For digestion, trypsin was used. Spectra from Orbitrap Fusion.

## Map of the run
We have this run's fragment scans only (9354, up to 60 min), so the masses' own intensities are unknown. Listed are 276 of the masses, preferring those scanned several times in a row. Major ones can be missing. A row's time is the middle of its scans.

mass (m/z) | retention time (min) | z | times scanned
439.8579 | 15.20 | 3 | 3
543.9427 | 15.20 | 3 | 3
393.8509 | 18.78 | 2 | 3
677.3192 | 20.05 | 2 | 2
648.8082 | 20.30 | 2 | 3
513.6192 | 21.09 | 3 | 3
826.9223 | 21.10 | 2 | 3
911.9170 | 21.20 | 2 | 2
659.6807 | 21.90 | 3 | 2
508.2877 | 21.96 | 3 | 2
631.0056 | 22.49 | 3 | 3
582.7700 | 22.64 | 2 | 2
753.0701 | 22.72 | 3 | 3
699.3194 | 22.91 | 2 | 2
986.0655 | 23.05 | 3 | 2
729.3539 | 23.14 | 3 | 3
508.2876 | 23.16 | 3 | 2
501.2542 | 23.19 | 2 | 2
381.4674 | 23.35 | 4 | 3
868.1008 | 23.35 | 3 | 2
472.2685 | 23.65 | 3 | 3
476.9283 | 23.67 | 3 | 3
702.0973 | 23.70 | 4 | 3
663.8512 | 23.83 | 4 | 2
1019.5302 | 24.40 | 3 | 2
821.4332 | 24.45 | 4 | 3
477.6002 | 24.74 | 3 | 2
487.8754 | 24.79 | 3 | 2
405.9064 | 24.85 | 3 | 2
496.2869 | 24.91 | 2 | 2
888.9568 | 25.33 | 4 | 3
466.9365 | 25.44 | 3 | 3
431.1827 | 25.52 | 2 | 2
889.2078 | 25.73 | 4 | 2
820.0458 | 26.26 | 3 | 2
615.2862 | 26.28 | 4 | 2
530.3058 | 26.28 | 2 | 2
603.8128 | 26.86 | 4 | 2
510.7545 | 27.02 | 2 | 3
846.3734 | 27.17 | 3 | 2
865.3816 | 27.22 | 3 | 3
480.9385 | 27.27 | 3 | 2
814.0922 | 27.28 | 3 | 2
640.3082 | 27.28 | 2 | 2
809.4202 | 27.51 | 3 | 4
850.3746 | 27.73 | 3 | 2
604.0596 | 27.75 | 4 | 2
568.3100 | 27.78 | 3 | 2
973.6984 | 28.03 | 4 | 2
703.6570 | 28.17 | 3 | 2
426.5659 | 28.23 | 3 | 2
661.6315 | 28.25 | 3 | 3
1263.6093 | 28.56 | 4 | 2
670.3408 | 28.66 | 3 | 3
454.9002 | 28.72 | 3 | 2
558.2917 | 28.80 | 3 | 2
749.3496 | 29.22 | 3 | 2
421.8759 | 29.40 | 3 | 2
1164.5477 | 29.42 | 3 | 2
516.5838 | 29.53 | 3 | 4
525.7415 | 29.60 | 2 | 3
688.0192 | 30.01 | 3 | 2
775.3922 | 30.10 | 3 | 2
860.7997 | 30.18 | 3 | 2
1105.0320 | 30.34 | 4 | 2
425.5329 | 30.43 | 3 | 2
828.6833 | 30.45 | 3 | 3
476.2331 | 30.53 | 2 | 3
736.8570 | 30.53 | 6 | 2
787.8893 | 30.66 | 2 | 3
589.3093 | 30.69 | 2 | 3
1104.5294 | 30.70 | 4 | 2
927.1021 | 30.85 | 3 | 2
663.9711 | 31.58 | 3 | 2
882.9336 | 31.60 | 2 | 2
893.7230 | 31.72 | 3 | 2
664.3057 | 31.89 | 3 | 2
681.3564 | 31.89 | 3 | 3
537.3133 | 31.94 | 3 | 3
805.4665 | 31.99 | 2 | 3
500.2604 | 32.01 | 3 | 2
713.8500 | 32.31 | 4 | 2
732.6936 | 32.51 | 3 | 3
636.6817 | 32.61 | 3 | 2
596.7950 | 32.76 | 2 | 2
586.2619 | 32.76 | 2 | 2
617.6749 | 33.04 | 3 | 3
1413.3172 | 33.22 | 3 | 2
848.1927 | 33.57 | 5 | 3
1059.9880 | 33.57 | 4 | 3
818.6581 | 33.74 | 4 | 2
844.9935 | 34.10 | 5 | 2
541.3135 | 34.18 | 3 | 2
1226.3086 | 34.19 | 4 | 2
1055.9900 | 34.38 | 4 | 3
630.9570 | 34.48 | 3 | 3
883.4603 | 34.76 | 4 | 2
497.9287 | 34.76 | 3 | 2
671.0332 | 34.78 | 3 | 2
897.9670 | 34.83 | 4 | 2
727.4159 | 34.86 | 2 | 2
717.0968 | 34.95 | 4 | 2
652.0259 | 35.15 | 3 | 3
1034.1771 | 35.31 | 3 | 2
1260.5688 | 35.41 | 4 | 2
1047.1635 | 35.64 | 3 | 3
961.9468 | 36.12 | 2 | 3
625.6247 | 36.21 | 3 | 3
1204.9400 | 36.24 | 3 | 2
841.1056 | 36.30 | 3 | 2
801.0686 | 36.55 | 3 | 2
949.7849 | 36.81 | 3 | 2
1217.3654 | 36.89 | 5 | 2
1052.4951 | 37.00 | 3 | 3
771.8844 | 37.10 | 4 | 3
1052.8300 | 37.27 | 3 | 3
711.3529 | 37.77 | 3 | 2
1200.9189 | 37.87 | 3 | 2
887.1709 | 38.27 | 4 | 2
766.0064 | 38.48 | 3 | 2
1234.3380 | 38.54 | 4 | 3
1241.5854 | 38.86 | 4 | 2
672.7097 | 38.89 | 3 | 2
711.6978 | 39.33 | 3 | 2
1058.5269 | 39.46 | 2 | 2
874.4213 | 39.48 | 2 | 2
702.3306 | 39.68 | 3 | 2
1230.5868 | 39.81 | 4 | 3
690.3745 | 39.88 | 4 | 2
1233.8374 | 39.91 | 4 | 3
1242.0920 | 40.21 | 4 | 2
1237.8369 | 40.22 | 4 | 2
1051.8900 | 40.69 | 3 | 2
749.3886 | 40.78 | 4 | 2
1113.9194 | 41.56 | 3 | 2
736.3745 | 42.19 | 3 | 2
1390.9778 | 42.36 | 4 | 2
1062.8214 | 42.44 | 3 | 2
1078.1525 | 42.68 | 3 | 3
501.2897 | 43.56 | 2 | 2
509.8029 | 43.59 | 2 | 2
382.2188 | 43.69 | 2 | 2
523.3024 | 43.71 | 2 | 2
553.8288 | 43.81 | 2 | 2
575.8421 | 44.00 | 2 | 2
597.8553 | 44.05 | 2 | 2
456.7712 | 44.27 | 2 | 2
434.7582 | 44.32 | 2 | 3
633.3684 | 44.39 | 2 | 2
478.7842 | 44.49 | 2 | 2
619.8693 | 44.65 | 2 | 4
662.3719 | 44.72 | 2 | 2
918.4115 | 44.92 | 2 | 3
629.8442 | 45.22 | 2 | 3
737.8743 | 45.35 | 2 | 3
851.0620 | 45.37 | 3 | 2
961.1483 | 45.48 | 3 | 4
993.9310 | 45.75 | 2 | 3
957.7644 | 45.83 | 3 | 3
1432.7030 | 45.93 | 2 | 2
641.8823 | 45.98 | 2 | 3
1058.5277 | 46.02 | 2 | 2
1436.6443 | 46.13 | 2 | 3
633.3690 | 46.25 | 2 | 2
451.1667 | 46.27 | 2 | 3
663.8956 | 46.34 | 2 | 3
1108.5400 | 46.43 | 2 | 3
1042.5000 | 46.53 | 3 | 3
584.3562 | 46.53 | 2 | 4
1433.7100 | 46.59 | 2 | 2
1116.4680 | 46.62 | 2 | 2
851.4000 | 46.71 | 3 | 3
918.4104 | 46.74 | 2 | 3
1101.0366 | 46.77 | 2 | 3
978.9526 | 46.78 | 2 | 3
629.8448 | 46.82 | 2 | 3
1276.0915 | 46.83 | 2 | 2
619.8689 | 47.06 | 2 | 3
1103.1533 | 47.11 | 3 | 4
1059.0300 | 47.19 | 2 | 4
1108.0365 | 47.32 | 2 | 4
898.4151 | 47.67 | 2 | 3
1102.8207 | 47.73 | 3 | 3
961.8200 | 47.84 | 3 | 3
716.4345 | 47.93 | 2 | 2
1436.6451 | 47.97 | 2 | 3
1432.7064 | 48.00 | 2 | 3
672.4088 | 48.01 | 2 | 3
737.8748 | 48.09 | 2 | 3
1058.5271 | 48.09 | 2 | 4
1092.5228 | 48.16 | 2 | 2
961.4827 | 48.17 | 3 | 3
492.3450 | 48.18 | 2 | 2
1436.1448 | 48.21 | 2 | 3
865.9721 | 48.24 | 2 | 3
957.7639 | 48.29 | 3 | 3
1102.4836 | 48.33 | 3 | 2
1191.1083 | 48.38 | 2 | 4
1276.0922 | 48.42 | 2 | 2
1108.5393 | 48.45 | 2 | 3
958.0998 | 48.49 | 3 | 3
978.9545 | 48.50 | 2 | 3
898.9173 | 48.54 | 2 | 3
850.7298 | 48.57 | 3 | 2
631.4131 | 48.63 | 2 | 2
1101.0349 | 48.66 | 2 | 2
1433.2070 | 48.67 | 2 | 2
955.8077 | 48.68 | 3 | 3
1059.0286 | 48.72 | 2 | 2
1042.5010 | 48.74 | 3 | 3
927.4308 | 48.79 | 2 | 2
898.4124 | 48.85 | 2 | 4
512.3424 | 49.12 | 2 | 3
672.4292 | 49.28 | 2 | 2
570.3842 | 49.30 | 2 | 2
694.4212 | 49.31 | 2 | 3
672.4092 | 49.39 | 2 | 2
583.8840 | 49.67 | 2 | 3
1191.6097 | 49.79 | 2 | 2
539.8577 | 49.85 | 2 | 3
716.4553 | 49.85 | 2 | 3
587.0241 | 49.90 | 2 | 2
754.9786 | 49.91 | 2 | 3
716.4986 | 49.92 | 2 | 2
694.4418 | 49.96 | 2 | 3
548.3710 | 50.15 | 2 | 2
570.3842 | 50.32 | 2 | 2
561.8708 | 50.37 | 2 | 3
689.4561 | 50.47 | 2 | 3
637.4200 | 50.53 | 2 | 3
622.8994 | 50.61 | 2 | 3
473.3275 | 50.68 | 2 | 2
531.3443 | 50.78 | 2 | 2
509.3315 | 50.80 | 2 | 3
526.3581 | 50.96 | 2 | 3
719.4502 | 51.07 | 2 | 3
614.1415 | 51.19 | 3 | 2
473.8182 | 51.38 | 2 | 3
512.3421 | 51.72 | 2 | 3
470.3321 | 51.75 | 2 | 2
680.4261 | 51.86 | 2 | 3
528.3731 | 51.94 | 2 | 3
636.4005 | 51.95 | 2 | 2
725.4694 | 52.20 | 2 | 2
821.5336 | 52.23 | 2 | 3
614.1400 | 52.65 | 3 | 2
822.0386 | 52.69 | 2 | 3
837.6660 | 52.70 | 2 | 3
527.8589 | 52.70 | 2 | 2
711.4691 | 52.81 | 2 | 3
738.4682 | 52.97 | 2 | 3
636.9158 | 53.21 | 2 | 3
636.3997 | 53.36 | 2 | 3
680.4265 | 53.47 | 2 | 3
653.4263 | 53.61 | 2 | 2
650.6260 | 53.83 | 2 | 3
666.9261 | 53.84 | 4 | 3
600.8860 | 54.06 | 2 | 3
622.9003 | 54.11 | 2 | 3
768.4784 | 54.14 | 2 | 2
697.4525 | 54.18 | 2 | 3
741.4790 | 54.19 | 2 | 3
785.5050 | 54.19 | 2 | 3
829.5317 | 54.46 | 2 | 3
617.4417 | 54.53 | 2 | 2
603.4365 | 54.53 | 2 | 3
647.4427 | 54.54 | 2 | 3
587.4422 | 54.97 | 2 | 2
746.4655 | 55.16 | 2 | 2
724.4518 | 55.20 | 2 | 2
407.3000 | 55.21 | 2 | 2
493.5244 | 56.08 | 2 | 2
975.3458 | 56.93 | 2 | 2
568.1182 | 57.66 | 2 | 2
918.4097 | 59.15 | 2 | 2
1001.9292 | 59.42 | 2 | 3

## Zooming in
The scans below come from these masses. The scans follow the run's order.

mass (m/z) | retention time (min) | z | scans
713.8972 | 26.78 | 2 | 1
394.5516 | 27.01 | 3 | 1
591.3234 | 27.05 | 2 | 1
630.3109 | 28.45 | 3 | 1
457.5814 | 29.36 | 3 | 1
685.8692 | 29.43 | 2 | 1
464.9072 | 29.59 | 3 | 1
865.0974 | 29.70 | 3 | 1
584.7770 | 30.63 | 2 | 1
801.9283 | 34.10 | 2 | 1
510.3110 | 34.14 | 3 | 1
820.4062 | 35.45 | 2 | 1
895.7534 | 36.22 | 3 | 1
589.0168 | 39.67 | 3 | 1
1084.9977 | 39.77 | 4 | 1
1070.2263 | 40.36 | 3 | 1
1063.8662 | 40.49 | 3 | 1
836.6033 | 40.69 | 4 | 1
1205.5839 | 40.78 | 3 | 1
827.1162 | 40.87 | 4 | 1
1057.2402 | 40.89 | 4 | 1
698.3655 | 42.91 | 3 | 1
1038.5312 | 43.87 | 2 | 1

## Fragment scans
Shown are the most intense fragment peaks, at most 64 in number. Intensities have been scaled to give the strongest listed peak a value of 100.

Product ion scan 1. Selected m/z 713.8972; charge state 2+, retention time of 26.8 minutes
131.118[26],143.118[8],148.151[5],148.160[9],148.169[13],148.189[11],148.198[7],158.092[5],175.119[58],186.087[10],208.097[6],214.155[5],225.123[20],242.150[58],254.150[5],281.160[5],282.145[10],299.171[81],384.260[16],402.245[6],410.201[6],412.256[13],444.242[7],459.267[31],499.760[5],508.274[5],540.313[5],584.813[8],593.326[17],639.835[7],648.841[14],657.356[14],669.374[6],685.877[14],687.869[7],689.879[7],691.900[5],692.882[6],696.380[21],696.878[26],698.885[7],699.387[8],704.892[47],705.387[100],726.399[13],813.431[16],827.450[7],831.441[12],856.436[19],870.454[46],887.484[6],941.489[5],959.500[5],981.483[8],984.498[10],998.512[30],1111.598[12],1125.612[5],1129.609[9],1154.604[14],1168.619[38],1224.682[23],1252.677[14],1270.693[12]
Ions assigned: 175.12 (y1 +R) | 402.25 (y4 +GGL) | 459.27 (y5 +G) | 887.48 (y10) | 444.24 (y10++) | 508.27 (y11++ +Q) | 593.33 (y13++ +GL) | 657.36 (y14++ +Q) | 242.15 (b2 +LQ) | 299.17 (b3 +G) | 412.26 (b4 +L) | 540.31 (b5 +Q) | 1252.68 (b14) | 158.09 (y1-NH3) | 669.37 (y7-NH3) | 726.40 (y8-NH3) | 813.43 (y9-NH3) | 870.45 (y10-NH3) | 998.51 (y11-NH3) | 499.76 (y11-NH3++) | 1111.60 (y12-NH3) | 1168.62 (y13-NH3) | 584.81 (y13-NH3++) | 648.84 (y14-NH3++) | 225.12 (b2-NH3) | 281.16 (b3-H2O) | 282.15 (b3-NH3) | 214.16 (a2) | 384.26 (a4) | 1224.68 (a14) | 704.89 (precursor-H2O++) | 705.39 (precursor-NH3++) | 186.09 (QG internal)
ID: LQGLQGSGGR[+14.0157]GGGLR - 0.85

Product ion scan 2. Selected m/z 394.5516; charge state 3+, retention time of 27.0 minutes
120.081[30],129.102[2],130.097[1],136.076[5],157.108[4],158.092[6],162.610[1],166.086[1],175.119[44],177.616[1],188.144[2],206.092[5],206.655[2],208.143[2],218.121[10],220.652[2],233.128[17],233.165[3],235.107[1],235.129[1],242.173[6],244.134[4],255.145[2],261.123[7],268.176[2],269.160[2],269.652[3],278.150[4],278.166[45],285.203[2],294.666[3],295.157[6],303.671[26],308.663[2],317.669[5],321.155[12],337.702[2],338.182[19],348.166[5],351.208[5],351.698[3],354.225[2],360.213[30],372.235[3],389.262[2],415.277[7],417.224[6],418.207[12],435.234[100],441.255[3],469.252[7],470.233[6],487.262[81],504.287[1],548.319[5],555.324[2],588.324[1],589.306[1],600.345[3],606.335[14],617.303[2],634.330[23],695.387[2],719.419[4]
Ions assigned: 175.12 (y1 +R) | 338.18 (y2 +Y) | 435.23 (y3 +P) | 218.12 (y3++) | 548.32 (y4 +I) | 695.39 (y5 +F) | 285.20 (b2 +RK) | 372.24 (b3 +S) | 487.26 (b4 +D) | 244.13 (b4++) | 634.33 (b5 +F) | 317.67 (b5++) | 157.11 (y1-H2O) | 158.09 (y1-NH3) | 321.16 (y2-NH3) | 417.22 (y3-H2O) | 418.21 (y3-NH3) | 268.18 (b2-NH3) | 354.23 (b3-H2O) | 177.62 (b3-H2O++) | 469.25 (b4-H2O) | 470.23 (b4-NH3) | 235.13 (b4-H2O++) | 617.30 (b5-NH3) | 308.66 (b5-H2O++) | 606.34 (a5) | 233.13 (PY-CO internal) | 261.12 (PY internal) | 120.08 (F immonium) | 136.08 (Y immonium)
ID: RKSDFIPYR - 0.99

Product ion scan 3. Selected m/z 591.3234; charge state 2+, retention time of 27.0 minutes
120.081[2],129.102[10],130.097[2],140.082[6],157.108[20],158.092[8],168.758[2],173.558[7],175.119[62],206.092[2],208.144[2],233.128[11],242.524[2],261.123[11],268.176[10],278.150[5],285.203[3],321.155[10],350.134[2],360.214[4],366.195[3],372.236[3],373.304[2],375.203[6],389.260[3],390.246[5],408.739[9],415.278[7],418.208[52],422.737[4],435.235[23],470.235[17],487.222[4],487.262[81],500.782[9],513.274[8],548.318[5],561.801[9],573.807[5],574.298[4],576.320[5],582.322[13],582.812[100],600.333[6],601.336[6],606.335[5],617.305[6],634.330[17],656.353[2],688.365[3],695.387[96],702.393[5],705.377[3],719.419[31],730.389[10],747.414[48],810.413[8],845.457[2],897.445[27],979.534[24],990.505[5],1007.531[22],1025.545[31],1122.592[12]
The same neutral mass as scan 2, in a different charge state and at about the same time. Recurring here: scan 2's b2, b3, b4, b5, y1, y3, y4 and y5.
Ions assigned: 175.12 (y1 +R) | 435.24 (y3 +PY) | 548.32 (y4 +I) | 695.39 (y5 +F) | 810.41 (y6 +D) | 897.45 (y7 +S) | 1025.55 (y8 +K) | 513.27 (y8++) | 285.20 (b2 +RK) | 372.24 (b3 +S) | 487.26 (b4 +D) | 634.33 (b5 +F) | 747.41 (b6 +I) | 422.74 (b7++ +P) | 1007.53 (b8 +Y) | 157.11 (y1-H2O) | 158.09 (y1-NH3) | 321.16 (y2-NH3) | 418.21 (y3-NH3) | 268.18 (b2-NH3) | 470.24 (b4-NH3) | 617.31 (b5-NH3) | 730.39 (b6-NH3) | 990.51 (b8-NH3) | 606.34 (a5) | 719.42 (a6) | 979.53 (a8) | 582.32 (precursor-H2O++) | 582.81 (precursor-NH3++) | 233.13 (PY-CO internal) | 261.12 (PY internal) | 350.13 (SDF internal) | 120.08 (F immonium)
ID: RKSDFIPYR - 0.99

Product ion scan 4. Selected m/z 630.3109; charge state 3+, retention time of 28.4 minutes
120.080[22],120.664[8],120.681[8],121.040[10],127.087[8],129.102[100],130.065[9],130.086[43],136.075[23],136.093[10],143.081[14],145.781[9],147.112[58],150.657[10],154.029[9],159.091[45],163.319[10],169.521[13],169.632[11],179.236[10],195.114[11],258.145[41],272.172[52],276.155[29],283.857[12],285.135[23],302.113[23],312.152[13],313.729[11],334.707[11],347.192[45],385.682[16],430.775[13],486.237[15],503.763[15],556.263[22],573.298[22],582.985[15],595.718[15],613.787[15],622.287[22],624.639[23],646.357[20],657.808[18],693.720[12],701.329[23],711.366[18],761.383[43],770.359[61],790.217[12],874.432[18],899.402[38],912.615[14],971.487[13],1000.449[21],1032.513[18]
Ions assigned: 147.11 (y1 +K) | 276.16 (y2 +E) | 347.19 (y3 +A) | 646.36 (y5 +WI) | 761.38 (y6 +D) | 285.14 (b2 +FH) | 556.26 (b4 +RD) | 770.36 (b6 +VD) | 385.68 (b6++) | 899.40 (b7 +E) | 1000.45 (b8 +T) | 622.29 (b10++ +KD) | 129.10 (y1-H2O) | 130.09 (y1-NH3) | 258.15 (y2-H2O) | 624.64 (precursor-NH3+++) | 302.11 (DW internal) | 486.24 (DWIA internal) | 120.08 (F immonium) | 159.09 (W immonium)
ID: FHRDVDETKDWIAEK - 0.99

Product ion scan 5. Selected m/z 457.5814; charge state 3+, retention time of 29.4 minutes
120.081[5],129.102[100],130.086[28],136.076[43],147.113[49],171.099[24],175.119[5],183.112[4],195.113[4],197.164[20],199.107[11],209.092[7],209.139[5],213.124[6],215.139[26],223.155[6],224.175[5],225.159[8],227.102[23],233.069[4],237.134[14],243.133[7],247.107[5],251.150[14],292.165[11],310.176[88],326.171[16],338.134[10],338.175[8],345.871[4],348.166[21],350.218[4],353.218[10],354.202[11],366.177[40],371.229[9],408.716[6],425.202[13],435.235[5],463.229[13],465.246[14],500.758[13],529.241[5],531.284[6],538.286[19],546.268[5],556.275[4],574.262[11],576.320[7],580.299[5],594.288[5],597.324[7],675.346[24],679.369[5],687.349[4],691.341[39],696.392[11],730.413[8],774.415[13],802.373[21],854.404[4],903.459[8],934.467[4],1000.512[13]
Ions assigned: 147.11 (y1 +K) | 310.18 (y2 +Y) | 425.20 (y3 +D) | 538.29 (y4 +L) | 675.35 (y5 +H) | 338.18 (y5++) | 774.42 (y6 +V) | 903.46 (y7 +E) | 1000.51 (y8 +P) | 500.76 (y8++) | 371.23 (b3 +KLE) | 597.32 (b5 +PE) | 696.39 (b6 +V) | 531.28 (b9++ +HLD) | 129.10 (y1-H2O) | 130.09 (y1-NH3) | 292.17 (y2-H2O) | 556.28 (y9-H2O++) | 224.18 (b2-H2O) | 225.16 (b2-NH3) | 353.22 (b3-H2O) | 354.20 (b3-NH3) | 580.30 (b5-NH3) | 679.37 (b6-NH3) | 408.72 (b7-NH3++) | 199.11 (EP-CO internal) | 209.09 (EP-H2O internal) | 209.14 (VH-CO internal) | 215.14 (LE-CO internal) | 223.16 (HL-CO internal) | 227.10 (EP internal) | 237.13 (VH internal) | 243.13 (LE internal) | 251.15 (HL internal) | 326.17 (PEV internal) | 348.17 (EVH-H2O internal) | 350.22 (VHL internal) | 366.18 (EVH internal) | 463.23 (PEVH internal) | 465.25 (VHLD internal) | 529.24 (HLDY internal) | 691.34 (PEVHLD internal) | 136.08 (Y immonium)
ID: KLEPEVHLDYK - 0.99

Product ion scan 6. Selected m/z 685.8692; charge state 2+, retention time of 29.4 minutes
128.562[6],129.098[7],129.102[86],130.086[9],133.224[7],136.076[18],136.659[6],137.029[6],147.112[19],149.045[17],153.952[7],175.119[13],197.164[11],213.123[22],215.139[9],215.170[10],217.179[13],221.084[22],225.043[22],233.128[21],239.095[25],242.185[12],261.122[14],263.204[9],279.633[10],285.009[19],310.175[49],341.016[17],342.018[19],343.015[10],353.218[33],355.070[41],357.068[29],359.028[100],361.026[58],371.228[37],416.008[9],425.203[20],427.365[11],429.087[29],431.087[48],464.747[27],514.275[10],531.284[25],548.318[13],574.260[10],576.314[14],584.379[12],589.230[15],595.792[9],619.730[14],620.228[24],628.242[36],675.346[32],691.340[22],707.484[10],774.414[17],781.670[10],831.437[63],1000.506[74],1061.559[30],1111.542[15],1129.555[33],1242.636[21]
The same neutral mass as scan 5, in a different charge state and at about the same time. Shared peaks include that scan's b3, b9++, y1, y2, y3, y5, y6 and y8.
Ions assigned: 147.11 (y1 +K) | 310.18 (y2 +Y) | 425.20 (y3 +D) | 675.35 (y5 +HL) | 774.41 (y6 +V) | 1000.51 (y8 +PE) | 1129.56 (y9 +E) | 1242.64 (y10 +L) | 242.19 (b2 +KL) | 371.23 (b3 +E) | 1061.56 (b9) | 531.28 (b9++) | 129.10 (y1-H2O) | 130.09 (y1-NH3) | 1111.54 (y9-H2O) | 353.22 (b3-H2O) | 576.31 (PEVHL internal) | 691.34 (PEVHLD internal) | 136.08 (Y immonium)
ID: KLEPEVHLDYK - 0.99

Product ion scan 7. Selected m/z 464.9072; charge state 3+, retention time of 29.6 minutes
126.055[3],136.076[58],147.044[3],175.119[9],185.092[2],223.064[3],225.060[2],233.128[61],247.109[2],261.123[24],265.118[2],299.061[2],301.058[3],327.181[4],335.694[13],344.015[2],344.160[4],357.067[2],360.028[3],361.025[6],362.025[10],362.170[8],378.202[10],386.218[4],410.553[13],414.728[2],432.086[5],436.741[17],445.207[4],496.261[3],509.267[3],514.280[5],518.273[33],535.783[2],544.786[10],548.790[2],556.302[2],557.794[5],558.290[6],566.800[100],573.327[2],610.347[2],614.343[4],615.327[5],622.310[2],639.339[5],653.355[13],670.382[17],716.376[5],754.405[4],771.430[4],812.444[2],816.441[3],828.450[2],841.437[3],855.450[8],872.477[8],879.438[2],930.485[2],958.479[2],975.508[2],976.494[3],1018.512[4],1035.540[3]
Ions assigned: 175.12 (y1 +R) | 573.33 (y4 +PR[+14.0157]M) | 670.38 (y5 +P) | 335.69 (y5++) | 771.43 (y6 +T) | 386.22 (y6++) | 872.48 (y7 +T) | 436.74 (y7++) | 1035.54 (y8 +Y) | 518.27 (y8++) | 566.80 (y9++ +P) | 378.20 (y9+++) | 615.33 (y10++ +P) | 410.55 (y10+++) | 261.12 (b2 +YP) | 556.30 (y4-NH3) | 653.36 (y5-NH3) | 327.18 (y5-NH3++) | 754.41 (y6-NH3) | 855.45 (y7-NH3) | 1018.51 (y8-NH3) | 509.27 (y8-H2O++) | 557.79 (y9-H2O++) | 558.29 (y9-NH3++) | 233.13 (a2) | 247.11 (YT-H2O internal) | 265.12 (YT internal) | 344.16 (PYT-H2O internal) | 362.17 (PYT internal) | 136.08 (Y immonium)
ID: YPPYTTPPR[+14.0157]MR - 0.85

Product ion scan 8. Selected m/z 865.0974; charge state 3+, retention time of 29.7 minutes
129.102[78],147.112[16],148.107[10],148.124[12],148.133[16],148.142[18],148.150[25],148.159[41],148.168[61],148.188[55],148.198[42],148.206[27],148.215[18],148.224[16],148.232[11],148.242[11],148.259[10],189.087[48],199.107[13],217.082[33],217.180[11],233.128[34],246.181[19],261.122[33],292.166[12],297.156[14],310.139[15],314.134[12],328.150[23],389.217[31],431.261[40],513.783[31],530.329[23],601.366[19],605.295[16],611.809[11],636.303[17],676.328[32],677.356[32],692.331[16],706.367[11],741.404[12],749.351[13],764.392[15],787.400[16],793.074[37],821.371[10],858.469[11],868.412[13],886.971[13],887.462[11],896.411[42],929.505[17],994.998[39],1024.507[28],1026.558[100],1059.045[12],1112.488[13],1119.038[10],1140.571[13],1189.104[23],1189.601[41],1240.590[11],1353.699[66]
Ions assigned: 147.11 (y1 +K) | 246.18 (y2 +V) | 431.26 (y4 +GQ) | 530.33 (y5 +V) | 601.37 (y6 +A) | 858.47 (y8 +QE) | 929.51 (y9 +A) | 1026.56 (y10 +P) | 513.78 (y10++) | 1353.70 (y13 +PTE) | 677.36 (y13++) | 741.40 (y14++ +K) | 886.97 (y17++ +SGF) | 995.00 (y19++ +SE) | 1059.05 (y20++ +K) | 1140.57 (y21++ +Y) | 1189.10 (y22++ +P) | 793.07 (y22+++) | 217.08 (b2 +SE) | 314.13 (b3 +P) | 605.30 (b5 +YK) | 692.33 (b6 +S) | 821.37 (b7 +E) | 1112.49 (b10 +SGF) | 1240.59 (b11 +K) | 868.41 (b16++) | 129.10 (y1-H2O) | 189.09 (a2) | 199.11 (PT internal) | 233.13 (PY-CO internal) | 261.12 (PY internal) | 292.17 (YK internal) | 297.16 (PAQ internal) | 310.14 (PTE-H2O internal) | 328.15 (PTE internal) | 389.22 (PYK internal) | 1189.60 (y22++ isotope)
ID: SEPYKSESGFKPTEPAQEAVGQVK - 0.99

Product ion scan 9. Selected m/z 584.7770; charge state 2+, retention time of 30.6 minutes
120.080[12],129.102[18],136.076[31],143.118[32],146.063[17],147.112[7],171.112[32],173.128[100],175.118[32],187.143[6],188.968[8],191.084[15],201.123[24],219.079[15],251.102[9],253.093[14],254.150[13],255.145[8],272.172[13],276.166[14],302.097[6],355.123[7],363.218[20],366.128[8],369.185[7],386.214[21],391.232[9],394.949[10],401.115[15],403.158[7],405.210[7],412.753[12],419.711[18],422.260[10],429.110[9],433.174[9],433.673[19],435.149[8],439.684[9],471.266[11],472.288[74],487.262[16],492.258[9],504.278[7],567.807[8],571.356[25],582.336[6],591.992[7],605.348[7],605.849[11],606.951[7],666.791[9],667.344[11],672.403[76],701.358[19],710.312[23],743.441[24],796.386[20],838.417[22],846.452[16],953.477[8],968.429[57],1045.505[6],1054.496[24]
Ions assigned: 175.12 (y1 +R) | 276.17 (y2 +T) | 405.21 (y3 +E) | 504.28 (y4 +V) | 667.34 (y5 +Y) | 796.39 (y6 +E) | 968.43 (y8 +GD) | 201.12 (b2 +SL) | 173.13 (a2) | 302.10 (GDE internal) | 136.08 (Y immonium)
ID: SLGDEYVETR - 0.99

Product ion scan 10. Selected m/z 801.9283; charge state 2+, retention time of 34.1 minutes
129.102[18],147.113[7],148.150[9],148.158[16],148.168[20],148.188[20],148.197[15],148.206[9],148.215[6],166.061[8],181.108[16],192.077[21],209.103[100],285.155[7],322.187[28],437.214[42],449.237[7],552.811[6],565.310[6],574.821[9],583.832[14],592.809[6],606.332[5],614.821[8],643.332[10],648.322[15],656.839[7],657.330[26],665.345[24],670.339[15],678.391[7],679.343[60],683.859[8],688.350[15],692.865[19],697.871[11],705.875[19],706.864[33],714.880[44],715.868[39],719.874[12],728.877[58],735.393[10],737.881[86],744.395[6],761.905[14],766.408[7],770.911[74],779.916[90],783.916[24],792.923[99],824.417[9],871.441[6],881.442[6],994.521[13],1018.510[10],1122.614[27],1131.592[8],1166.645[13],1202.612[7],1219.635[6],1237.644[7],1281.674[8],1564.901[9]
Ions assigned: 147.11 (y1 +K) | 824.42 (y7) | 1166.65 (y10 +KLT) | 583.83 (y10++) | 1281.67 (y11 +D) | 766.41 (y13++ +HI) | 209.10 (b2 +AH) | 322.19 (b3 +I) | 437.21 (b4 +D) | 565.31 (b5 +K) | 678.39 (b6 +L) | 679.34 (b12++) | 728.88 (b13++ +V) | 129.10 (y1-H2O) | 574.82 (y10-H2O++) | 670.34 (b12-H2O++) | 719.87 (b13-H2O++) | 181.11 (a2) | 792.92 (precursor-H2O++)
ID: AHIDKLTGILQEVK, carrying a calcium ion in place of two protons (+37.947 Da) at an undetermined site - 0.90

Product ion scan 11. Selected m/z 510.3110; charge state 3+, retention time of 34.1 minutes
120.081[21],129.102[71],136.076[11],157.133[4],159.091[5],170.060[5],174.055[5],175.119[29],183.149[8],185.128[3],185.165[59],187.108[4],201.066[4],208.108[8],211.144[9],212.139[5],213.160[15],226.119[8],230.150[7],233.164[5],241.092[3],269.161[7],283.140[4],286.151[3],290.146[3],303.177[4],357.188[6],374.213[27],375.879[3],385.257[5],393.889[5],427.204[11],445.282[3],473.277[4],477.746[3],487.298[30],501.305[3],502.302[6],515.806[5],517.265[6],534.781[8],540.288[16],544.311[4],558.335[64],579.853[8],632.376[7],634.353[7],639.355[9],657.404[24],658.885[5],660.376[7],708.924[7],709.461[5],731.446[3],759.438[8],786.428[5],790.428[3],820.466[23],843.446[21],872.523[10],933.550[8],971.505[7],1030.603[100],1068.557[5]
Ions assigned: 175.12 (y1 +R) | 303.18 (y2 +Q) | 374.21 (y3 +A) | 487.30 (y4 +L) | 558.34 (y5 +A) | 657.40 (y6 +V) | 820.47 (y7 +Y) | 933.55 (y8 +L) | 1030.60 (y9 +P) | 515.81 (y9++) | 579.85 (y10++ +K) | 658.89 (y12++ +GT) | 213.16 (b2 +IV) | 709.46 (b7) | 872.52 (b8 +Y) | 286.15 (y2-NH3) | 357.19 (y3-NH3) | 185.17 (a2) | 157.13 (AL-CO internal) | 183.15 (PL-CO internal) | 185.13 (AL internal) | 211.14 (PL internal) | 212.14 (TK-H2O internal) | 230.15 (TK internal) | 473.28 (PLYV internal) | 502.30 (KPLY internal) | 544.31 (PLYVA internal) | 136.08 (Y immonium)
ID: IVGTKPLYVALAQR - 0.99

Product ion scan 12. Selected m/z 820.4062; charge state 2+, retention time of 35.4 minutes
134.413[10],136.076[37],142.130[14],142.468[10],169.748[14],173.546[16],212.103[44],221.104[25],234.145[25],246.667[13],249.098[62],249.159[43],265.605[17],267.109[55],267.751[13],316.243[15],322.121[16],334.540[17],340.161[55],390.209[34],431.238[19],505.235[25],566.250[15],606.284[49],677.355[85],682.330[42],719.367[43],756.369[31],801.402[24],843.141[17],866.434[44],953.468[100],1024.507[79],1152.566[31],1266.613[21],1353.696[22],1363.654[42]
Ions assigned: 390.21 (y3 +NTR) | 505.24 (y4 +D) | 606.28 (y5 +T) | 719.37 (y6 +I) | 866.43 (y7 +F) | 953.47 (y8 +S) | 1024.51 (y9 +A) | 1152.57 (y10 +Q) | 1266.61 (y11 +N) | 1363.65 (y12 +P) | 682.33 (y12++) | 756.37 (b7-H2O) | 249.16 (a2) | 212.10 (PN internal) | 340.16 (PNQ internal) | 136.08 (Y immonium)
ID: LYPNQASFITDNTR - 0.99

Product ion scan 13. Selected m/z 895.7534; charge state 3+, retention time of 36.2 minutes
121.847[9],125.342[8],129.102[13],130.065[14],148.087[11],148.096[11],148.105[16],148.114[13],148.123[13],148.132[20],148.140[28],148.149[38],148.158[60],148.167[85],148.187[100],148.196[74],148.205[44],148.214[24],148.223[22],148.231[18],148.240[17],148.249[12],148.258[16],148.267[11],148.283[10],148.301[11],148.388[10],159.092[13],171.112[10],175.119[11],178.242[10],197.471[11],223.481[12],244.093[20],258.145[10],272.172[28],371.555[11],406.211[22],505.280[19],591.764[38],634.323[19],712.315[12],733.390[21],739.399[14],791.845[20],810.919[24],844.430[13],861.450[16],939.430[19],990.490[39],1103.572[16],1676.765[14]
Ions assigned: 406.21 (y3 +MQK) | 505.28 (y4 +V) | 634.32 (y5 +E) | 733.39 (y6 +V) | 861.45 (y7 +Q) | 990.49 (y8 +E) | 1103.57 (y9 +L) | 939.43 (b8) | 591.76 (b10++ +QD) | 791.85 (b14++) | 129.10 (y1-H2O) | 258.15 (y2-NH3) | 844.43 (y7-NH3)
ID: DKEMHAQVQDVGEDLEQVEVMQK - 0.90

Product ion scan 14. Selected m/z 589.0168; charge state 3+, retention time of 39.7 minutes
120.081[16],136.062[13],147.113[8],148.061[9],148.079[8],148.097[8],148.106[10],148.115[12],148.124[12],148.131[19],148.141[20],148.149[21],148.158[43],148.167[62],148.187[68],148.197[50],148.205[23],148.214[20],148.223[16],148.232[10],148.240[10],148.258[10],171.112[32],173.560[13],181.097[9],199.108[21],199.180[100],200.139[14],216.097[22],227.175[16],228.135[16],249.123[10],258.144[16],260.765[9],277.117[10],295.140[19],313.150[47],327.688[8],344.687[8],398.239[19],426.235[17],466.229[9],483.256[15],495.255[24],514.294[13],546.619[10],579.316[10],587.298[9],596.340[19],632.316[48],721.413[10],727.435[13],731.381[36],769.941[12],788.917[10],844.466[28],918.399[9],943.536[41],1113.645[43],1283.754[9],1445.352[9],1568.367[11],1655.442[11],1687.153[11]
Ions assigned: 147.11 (y1 +K) | 495.26 (y4 +GYQ) | 632.32 (y5 +H) | 731.38 (y6 +V) | 844.47 (y7 +L) | 943.54 (y8 +V) | 1113.65 (y10 +GI) | 721.41 (y13++ +TNL) | 769.94 (y14++ +P) | 227.18 (b2 +LI) | 258.14 (y2-NH3) | 199.18 (a2) | 295.14 (PTN-H2O internal) | 313.15 (PTN internal) | 398.24 (NLGI internal) | 426.24 (IPTN internal) | 483.26 (PTNLG internal) | 596.34 (PTNLGI internal)
ID: LIPTNLGIVLVHGYQK - 0.99

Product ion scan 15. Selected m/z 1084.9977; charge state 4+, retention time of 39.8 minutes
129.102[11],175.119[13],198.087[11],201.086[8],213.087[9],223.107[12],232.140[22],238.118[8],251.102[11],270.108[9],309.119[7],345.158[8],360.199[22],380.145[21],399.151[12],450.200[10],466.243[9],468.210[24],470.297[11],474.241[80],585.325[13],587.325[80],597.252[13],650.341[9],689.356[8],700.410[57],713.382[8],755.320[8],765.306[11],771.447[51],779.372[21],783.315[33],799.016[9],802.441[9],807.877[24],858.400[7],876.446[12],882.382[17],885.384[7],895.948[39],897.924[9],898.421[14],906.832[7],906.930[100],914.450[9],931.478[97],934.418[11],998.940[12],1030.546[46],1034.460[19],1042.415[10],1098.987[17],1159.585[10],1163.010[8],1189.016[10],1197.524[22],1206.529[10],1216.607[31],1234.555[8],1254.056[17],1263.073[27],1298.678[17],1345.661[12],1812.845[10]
Ions assigned: 175.12 (y1 +R) | 232.14 (y2 +G) | 360.20 (y3 +Q) | 474.24 (y4 +N) | 587.33 (y5 +L) | 700.41 (y6 +L) | 771.45 (y7 +A) | 931.48 (y8 +C[+57.0215]) | 466.24 (y8++) | 1030.55 (y9 +V) | 1159.59 (y10 +E) | 1216.61 (y11 +G) | 1345.66 (y12 +E) | 779.37 (y14++ +PD) | 807.88 (y15++ +G) | 858.40 (y16++ +T) | 1812.85 (y17 +P) | 906.93 (y17++) | 470.30 (b4) | 585.33 (b5 +D) | 713.38 (b6 +Q) | 876.45 (b7 +Y) | 1234.56 (b10 +NED) | 934.42 (b15++) | 998.94 (b16++ +E) | 1034.46 (b17++ +A) | 1098.99 (b18++ +E) | 1163.01 (b19++ +Q) | 1206.53 (b20++ +S) | 1263.07 (b21++ +I) | 914.45 (y8-NH3) | 897.92 (y17-H2O++) | 898.42 (y17-NH3++) | 1197.52 (b20-H2O++) | 1254.06 (b21-H2O++) | 201.09 (EA internal) | 213.09 (PD internal) | 270.11 (GPD internal) | 345.16 (C[+57.0215]AL internal) | 399.15 (GPDE internal) | 468.21 (PTGPD internal) | 597.25 (PTGPDE internal)
ID: KIDIDQYNEDNFKEDEAEQSIPTGPDEGEVC[+57.0215]ALLNQGR - 0.99

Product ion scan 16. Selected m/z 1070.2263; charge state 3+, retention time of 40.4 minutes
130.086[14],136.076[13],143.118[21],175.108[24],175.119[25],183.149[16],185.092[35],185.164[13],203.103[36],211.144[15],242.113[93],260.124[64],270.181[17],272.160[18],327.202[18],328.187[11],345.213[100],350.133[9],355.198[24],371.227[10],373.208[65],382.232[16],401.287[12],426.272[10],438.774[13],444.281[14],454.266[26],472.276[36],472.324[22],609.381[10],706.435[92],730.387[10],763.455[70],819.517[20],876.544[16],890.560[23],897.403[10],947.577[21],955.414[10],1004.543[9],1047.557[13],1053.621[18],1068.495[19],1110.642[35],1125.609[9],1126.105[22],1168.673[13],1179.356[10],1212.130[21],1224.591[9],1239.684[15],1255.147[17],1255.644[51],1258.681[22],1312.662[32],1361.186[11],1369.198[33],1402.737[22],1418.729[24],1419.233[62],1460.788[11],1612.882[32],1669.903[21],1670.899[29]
Ions assigned: 175.12 (y1 +R) | 401.29 (y3 +IL) | 472.32 (y4 +A) | 609.38 (y5 +H) | 706.44 (y6 +P) | 819.52 (y7 +L) | 890.56 (y8 +A) | 1053.62 (y9 +Y) | 1110.64 (y10 +G) | 1239.68 (y11 +E) | 1402.74 (y12 +Y) | 1612.88 (y14 +PI) | 1047.56 (y18++) | 1125.61 (y20++ +GV) | 1255.15 (y23++ +SGD) | 1312.66 (y24++ +D) | 1418.73 (y26++ +VL) | 203.10 (b2 +TT) | 260.12 (b3 +G) | 373.21 (b4 +I) | 472.28 (b5 +V) | 345.21 (y6-NH3++) | 185.09 (b2-H2O) | 242.11 (b3-H2O) | 355.20 (b4-H2O) | 454.27 (b5-H2O) | 175.11 (a2) | 444.28 (a5) | 183.15 (PI-CO internal) | 211.14 (PI internal) | 270.18 (GIV internal) | 272.16 (TGI internal) | 328.19 (VLD internal) | 350.13 (YEG internal) | 371.23 (TGIV internal) | 136.08 (Y immonium) | 1126.11 (y20++ isotope) | 1419.23 (y26++ isotope)
ID: TTGIVLDSGDGVSH[+57.0215]TVPIYEGYALPHAILR - 0.65

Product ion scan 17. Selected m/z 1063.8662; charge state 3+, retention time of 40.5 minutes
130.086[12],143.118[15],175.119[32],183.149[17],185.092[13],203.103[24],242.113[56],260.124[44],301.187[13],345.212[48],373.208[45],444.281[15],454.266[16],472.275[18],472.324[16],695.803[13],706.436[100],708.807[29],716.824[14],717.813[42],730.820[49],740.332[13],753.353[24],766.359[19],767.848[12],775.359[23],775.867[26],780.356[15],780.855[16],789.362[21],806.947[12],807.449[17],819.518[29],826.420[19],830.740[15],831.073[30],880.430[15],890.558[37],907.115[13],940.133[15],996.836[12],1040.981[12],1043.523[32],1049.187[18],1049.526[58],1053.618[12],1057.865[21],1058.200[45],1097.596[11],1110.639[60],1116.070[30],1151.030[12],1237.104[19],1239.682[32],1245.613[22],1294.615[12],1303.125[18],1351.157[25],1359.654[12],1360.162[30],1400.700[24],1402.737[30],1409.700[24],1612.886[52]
Ions assigned: 175.12 (y1 +R) | 472.32 (y4 +AIL) | 706.44 (y6 +PH) | 819.52 (y7 +L) | 890.56 (y8 +A) | 1053.62 (y9 +Y) | 1110.64 (y10 +G) | 1239.68 (y11 +E) | 1402.74 (y12 +Y) | 1612.89 (y14 +PI) | 806.95 (y14++) | 1245.61 (y23++) | 1303.13 (y24++ +D) | 203.10 (b2 +TT) | 260.12 (b3 +G) | 373.21 (b4 +I) | 472.28 (b5 +V) | 789.36 (b16++) | 1359.65 (b26++) | 345.21 (y6-NH3++) | 1237.10 (y23-NH3++) | 1294.62 (y24-NH3++) | 1351.16 (y25-NH3++) | 1400.70 (y26-NH3++) | 185.09 (b2-H2O) | 242.11 (b3-H2O) | 454.27 (b5-H2O) | 826.42 (b9-H2O) | 730.82 (b15-H2O++) | 780.36 (b16-H2O++) | 444.28 (a5) | 1057.87 (precursor-H2O+++) | 1058.20 (precursor-NH3+++) | 780.86 (b16-H2O++ isotope) | 807.45 (y14++ isotope) | 1360.16 (b26++ isotope)
ID: TTGIVLDSGDGVSHTVPIYEGYALPHAILR + a calcium ion in place of two protons (+37.947 Da) (site open) - 0.90

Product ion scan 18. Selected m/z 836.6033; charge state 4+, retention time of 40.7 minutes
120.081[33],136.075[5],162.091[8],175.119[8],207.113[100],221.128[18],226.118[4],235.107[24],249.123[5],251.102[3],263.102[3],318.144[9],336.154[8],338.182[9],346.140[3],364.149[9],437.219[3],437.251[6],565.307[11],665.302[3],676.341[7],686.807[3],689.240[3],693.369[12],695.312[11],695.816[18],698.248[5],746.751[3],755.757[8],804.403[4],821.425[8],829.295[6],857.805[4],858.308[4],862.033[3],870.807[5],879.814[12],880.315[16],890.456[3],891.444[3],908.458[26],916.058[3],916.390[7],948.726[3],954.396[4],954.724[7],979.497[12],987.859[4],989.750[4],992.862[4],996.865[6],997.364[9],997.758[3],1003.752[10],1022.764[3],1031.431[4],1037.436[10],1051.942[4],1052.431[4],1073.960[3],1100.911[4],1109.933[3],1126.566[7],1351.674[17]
Ions assigned: 175.12 (y1 +R) | 338.18 (y2 +Y) | 437.25 (y3 +V) | 565.31 (y4 +Q) | 693.37 (y5 +Q) | 821.43 (y6 +Q) | 908.46 (y7 +S) | 979.50 (y8 +A) | 1126.57 (y9 +F) | 1351.67 (y11 +PQ) | 676.34 (y11++) | 1073.96 (y18++) | 916.06 (y22+++) | 954.40 (y23+++ +D) | 235.11 (b2 +SF) | 336.15 (b3 +T) | 996.87 (b16++) | 804.40 (y6-NH3) | 890.46 (y7-H2O) | 318.14 (b3-H2O) | 987.86 (b16-H2O++) | 1100.91 (b18-NH3++) | 207.11 (a2) | 221.13 (FT-CO internal) | 226.12 (PQ internal) | 249.12 (FT internal) | 251.10 (YS internal) | 263.10 (FD internal) | 346.14 (TFD-H2O internal) | 364.15 (TFD internal) | 120.08 (F immonium) | 136.08 (Y immonium) | 916.39 (y22+++ isotope) | 954.72 (y23+++ isotope) | 997.36 (b16++ isotope)
ID: SFTFDYSYWSHTSTEDPQFASQQQVYR and a calcium ion in place of two protons (+37.947 Da), position not fixed by the fragments - 0.90

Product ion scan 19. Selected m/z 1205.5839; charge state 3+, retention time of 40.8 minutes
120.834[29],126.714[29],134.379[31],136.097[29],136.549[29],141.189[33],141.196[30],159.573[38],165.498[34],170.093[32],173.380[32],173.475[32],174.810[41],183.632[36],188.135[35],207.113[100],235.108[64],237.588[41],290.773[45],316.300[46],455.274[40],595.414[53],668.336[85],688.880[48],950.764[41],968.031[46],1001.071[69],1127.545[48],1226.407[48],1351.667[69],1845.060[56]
Ions assigned: none made
ID: none found

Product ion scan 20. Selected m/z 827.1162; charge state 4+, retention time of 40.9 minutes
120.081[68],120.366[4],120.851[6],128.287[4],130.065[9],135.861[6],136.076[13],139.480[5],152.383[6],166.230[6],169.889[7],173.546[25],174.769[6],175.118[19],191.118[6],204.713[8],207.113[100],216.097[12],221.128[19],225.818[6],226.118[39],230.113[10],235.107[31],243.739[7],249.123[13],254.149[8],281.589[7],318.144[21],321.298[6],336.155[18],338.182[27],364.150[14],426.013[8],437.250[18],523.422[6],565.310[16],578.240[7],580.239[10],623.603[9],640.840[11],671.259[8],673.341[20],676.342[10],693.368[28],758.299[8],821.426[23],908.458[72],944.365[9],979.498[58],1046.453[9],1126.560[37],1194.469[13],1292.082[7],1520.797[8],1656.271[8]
Relative to scan 18, the neutral mass is about 37.95 Da lighter. Recurring here: that scan's y3, y4, y5, y6, y7, y8, y9 and y11++.
Ions assigned: 175.12 (y1 +R) | 338.18 (y2 +Y) | 437.25 (y3 +V) | 565.31 (y4 +Q) | 693.37 (y5 +Q) | 821.43 (y6 +Q) | 908.46 (y7 +S) | 979.50 (y8 +A) | 1126.56 (y9 +F) | 676.34 (y11++ +PQ) | 235.11 (b2 +SF) | 336.16 (b3 +T) | 318.14 (b3-H2O) | 580.24 (b5-H2O) | 207.11 (a2) | 216.10 (SQ internal) | 221.13 (FT-CO internal) | 226.12 (PQ internal) | 249.12 (FT internal) | 364.15 (TFD internal) | 120.08 (F immonium) | 136.08 (Y immonium)
ID: SFTFDYSYWSHTSTEDPQFASQQQVYR - 0.90

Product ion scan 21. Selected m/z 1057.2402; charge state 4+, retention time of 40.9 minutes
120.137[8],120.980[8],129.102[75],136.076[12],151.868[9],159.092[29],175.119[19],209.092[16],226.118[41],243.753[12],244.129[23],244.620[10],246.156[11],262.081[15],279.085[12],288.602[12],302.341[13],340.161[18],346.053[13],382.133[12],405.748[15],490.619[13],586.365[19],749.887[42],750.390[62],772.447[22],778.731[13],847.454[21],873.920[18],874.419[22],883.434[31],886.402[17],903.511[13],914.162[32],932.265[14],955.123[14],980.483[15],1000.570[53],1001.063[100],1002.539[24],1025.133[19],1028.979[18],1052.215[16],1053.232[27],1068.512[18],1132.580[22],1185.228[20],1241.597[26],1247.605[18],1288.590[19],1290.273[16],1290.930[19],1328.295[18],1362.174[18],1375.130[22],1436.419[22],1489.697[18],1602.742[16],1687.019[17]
Ions assigned: 175.12 (y1 +R) | 246.16 (y2 +A) | 586.37 (y5 +QLV) | 772.45 (y6 +W) | 1002.54 (y8 +ET) | 1489.70 (y12) | 873.92 (y14++ +KE) | 244.13 (b2 +DK) | 226.12 (b2-H2O) | 340.16 (b3-H2O) | 136.08 (Y immonium) | 159.09 (W immonium) | 874.42 (y14++ isotope)
ID: DKNGC[+57.0215]VYWLQVDHEANLC[+57.0215]LYKEDQDEETWQLVAR as its M+1 isotope - 0.55

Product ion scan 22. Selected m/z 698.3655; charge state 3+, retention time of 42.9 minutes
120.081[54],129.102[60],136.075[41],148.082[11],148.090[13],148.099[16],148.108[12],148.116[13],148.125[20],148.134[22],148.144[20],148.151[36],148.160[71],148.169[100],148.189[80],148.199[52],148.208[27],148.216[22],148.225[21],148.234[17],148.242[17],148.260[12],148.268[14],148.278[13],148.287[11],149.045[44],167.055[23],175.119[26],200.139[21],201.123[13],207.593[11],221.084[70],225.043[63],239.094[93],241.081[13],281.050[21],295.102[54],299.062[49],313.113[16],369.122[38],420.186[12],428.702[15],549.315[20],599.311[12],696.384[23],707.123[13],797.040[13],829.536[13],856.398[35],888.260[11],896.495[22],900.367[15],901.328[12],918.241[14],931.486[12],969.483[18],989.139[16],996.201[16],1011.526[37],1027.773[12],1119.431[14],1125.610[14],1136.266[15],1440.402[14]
Ions assigned: 175.12 (y1 +R) | 549.32 (y4 +NFI) | 696.38 (y5 +F) | 896.50 (y7 +SL) | 1011.53 (y8 +D) | 856.40 (b8) | 428.70 (b8++) | 969.48 (b9 +I) | 420.19 (b8-NH3++) | 120.08 (F immonium)
ID: C[+57.0215]PKPTSANILDSLFNFIR - 0.90

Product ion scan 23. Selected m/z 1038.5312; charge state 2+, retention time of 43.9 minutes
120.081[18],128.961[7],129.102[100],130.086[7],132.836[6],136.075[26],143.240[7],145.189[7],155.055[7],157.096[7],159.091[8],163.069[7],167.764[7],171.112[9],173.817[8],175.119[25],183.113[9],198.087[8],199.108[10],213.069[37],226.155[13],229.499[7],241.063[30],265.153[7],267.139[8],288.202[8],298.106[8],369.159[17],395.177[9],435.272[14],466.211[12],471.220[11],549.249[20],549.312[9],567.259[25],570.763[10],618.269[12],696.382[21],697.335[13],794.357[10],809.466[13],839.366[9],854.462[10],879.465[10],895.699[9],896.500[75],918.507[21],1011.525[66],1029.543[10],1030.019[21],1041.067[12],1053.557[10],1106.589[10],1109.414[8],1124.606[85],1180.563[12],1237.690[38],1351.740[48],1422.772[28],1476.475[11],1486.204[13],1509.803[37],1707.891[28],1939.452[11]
Against scan 22, this peptide measures about 17.03 Da lighter. The peaks in common include that scan's y1, y4, y5, y7 and y8. Moved by the same mass: that scan's b8 to 839.37.
Ions assigned: 175.12 (y1 +R) | 288.20 (y2 +I) | 435.27 (y3 +F) | 549.31 (y4 +N) | 696.38 (y5 +F) | 809.47 (y6 +L) | 896.50 (y7 +S) | 1011.53 (y8 +D) | 1124.61 (y9 +L) | 1237.69 (y10 +I) | 1351.74 (y11 +N) | 1422.77 (y12 +A) | 1509.80 (y13 +S) | 1707.89 (y15 +PT) | 854.46 (y15++) | 918.51 (y16++ +K) | 241.06 (b2 +C[+39.9949]P) | 369.16 (b3 +K) | 466.21 (b4 +P) | 567.26 (b5 +T) | 839.37 (b8 +SAN) | 1180.56 (b11 +ILD) | 879.47 (y7-NH3) | 1106.59 (y9-H2O) | 549.25 (b5-H2O) | 213.07 (a2) | 1030.02 (precursor-NH3++) | 171.11 (PT-CO internal) | 199.11 (PT internal) | 226.16 (PK internal) | 471.22 (PTSAN internal) | 120.08 (F immonium)
ID: C[+39.9949]PKPTSANILDSLFNFIR - 0.75

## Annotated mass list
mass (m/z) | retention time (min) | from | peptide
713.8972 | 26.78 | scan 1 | LQGLQGSGGR[+14.0157]GGGLR
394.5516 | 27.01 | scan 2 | RKSDFIPYR
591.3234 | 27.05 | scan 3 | RKSDFIPYR
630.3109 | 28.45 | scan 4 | FHRDVDETKDWIAEK
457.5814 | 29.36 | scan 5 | KLEPEVHLDYK
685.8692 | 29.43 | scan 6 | KLEPEVHLDYK
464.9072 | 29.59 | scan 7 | YPPYTTPPR[+14.0157]MR
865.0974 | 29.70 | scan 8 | SEPYKSESGFKPTEPAQEAVGQVK
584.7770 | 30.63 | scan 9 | SLGDEYVETR
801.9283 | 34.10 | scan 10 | AHIDKLTGILQEVK and a calcium ion in place of two protons (+37.947 Da), position not fixed by the fragments
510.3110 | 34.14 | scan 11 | IVGTKPLYVALAQR
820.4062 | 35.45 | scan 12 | LYPNQASFITDNTR
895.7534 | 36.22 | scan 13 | DKEMHAQVQDVGEDLEQVEVMQK
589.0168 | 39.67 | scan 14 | LIPTNLGIVLVHGYQK
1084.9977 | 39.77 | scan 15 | KIDIDQYNEDNFKEDEAEQSIPTGPDEGEVC[+57.0215]ALLNQGR
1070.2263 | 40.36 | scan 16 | TTGIVLDSGDGVSH[+57.0215]TVPIYEGYALPHAILR (uncertain)
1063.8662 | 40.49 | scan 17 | TTGIVLDSGDGVSHTVPIYEGYALPHAILR with a calcium ion in place of two protons (+37.947 Da) (unlocalised)
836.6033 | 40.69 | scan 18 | SFTFDYSYWSHTSTEDPQFASQQQVYR with a calcium ion in place of two protons (+37.947 Da); the site is not settled
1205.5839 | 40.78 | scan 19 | unknown
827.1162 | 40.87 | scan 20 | SFTFDYSYWSHTSTEDPQFASQQQVYR
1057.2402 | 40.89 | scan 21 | DKNGC[+57.0215]VYWLQVDHEANLC[+57.0215]LYKEDQDEETWQLVAR as its M+1 isotope (uncertain)
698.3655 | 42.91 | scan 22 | C[+57.0215]PKPTSANILDSLFNFIR
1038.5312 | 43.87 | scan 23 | C[+39.9949]PKPTSANILDSLFNFIR (uncertain)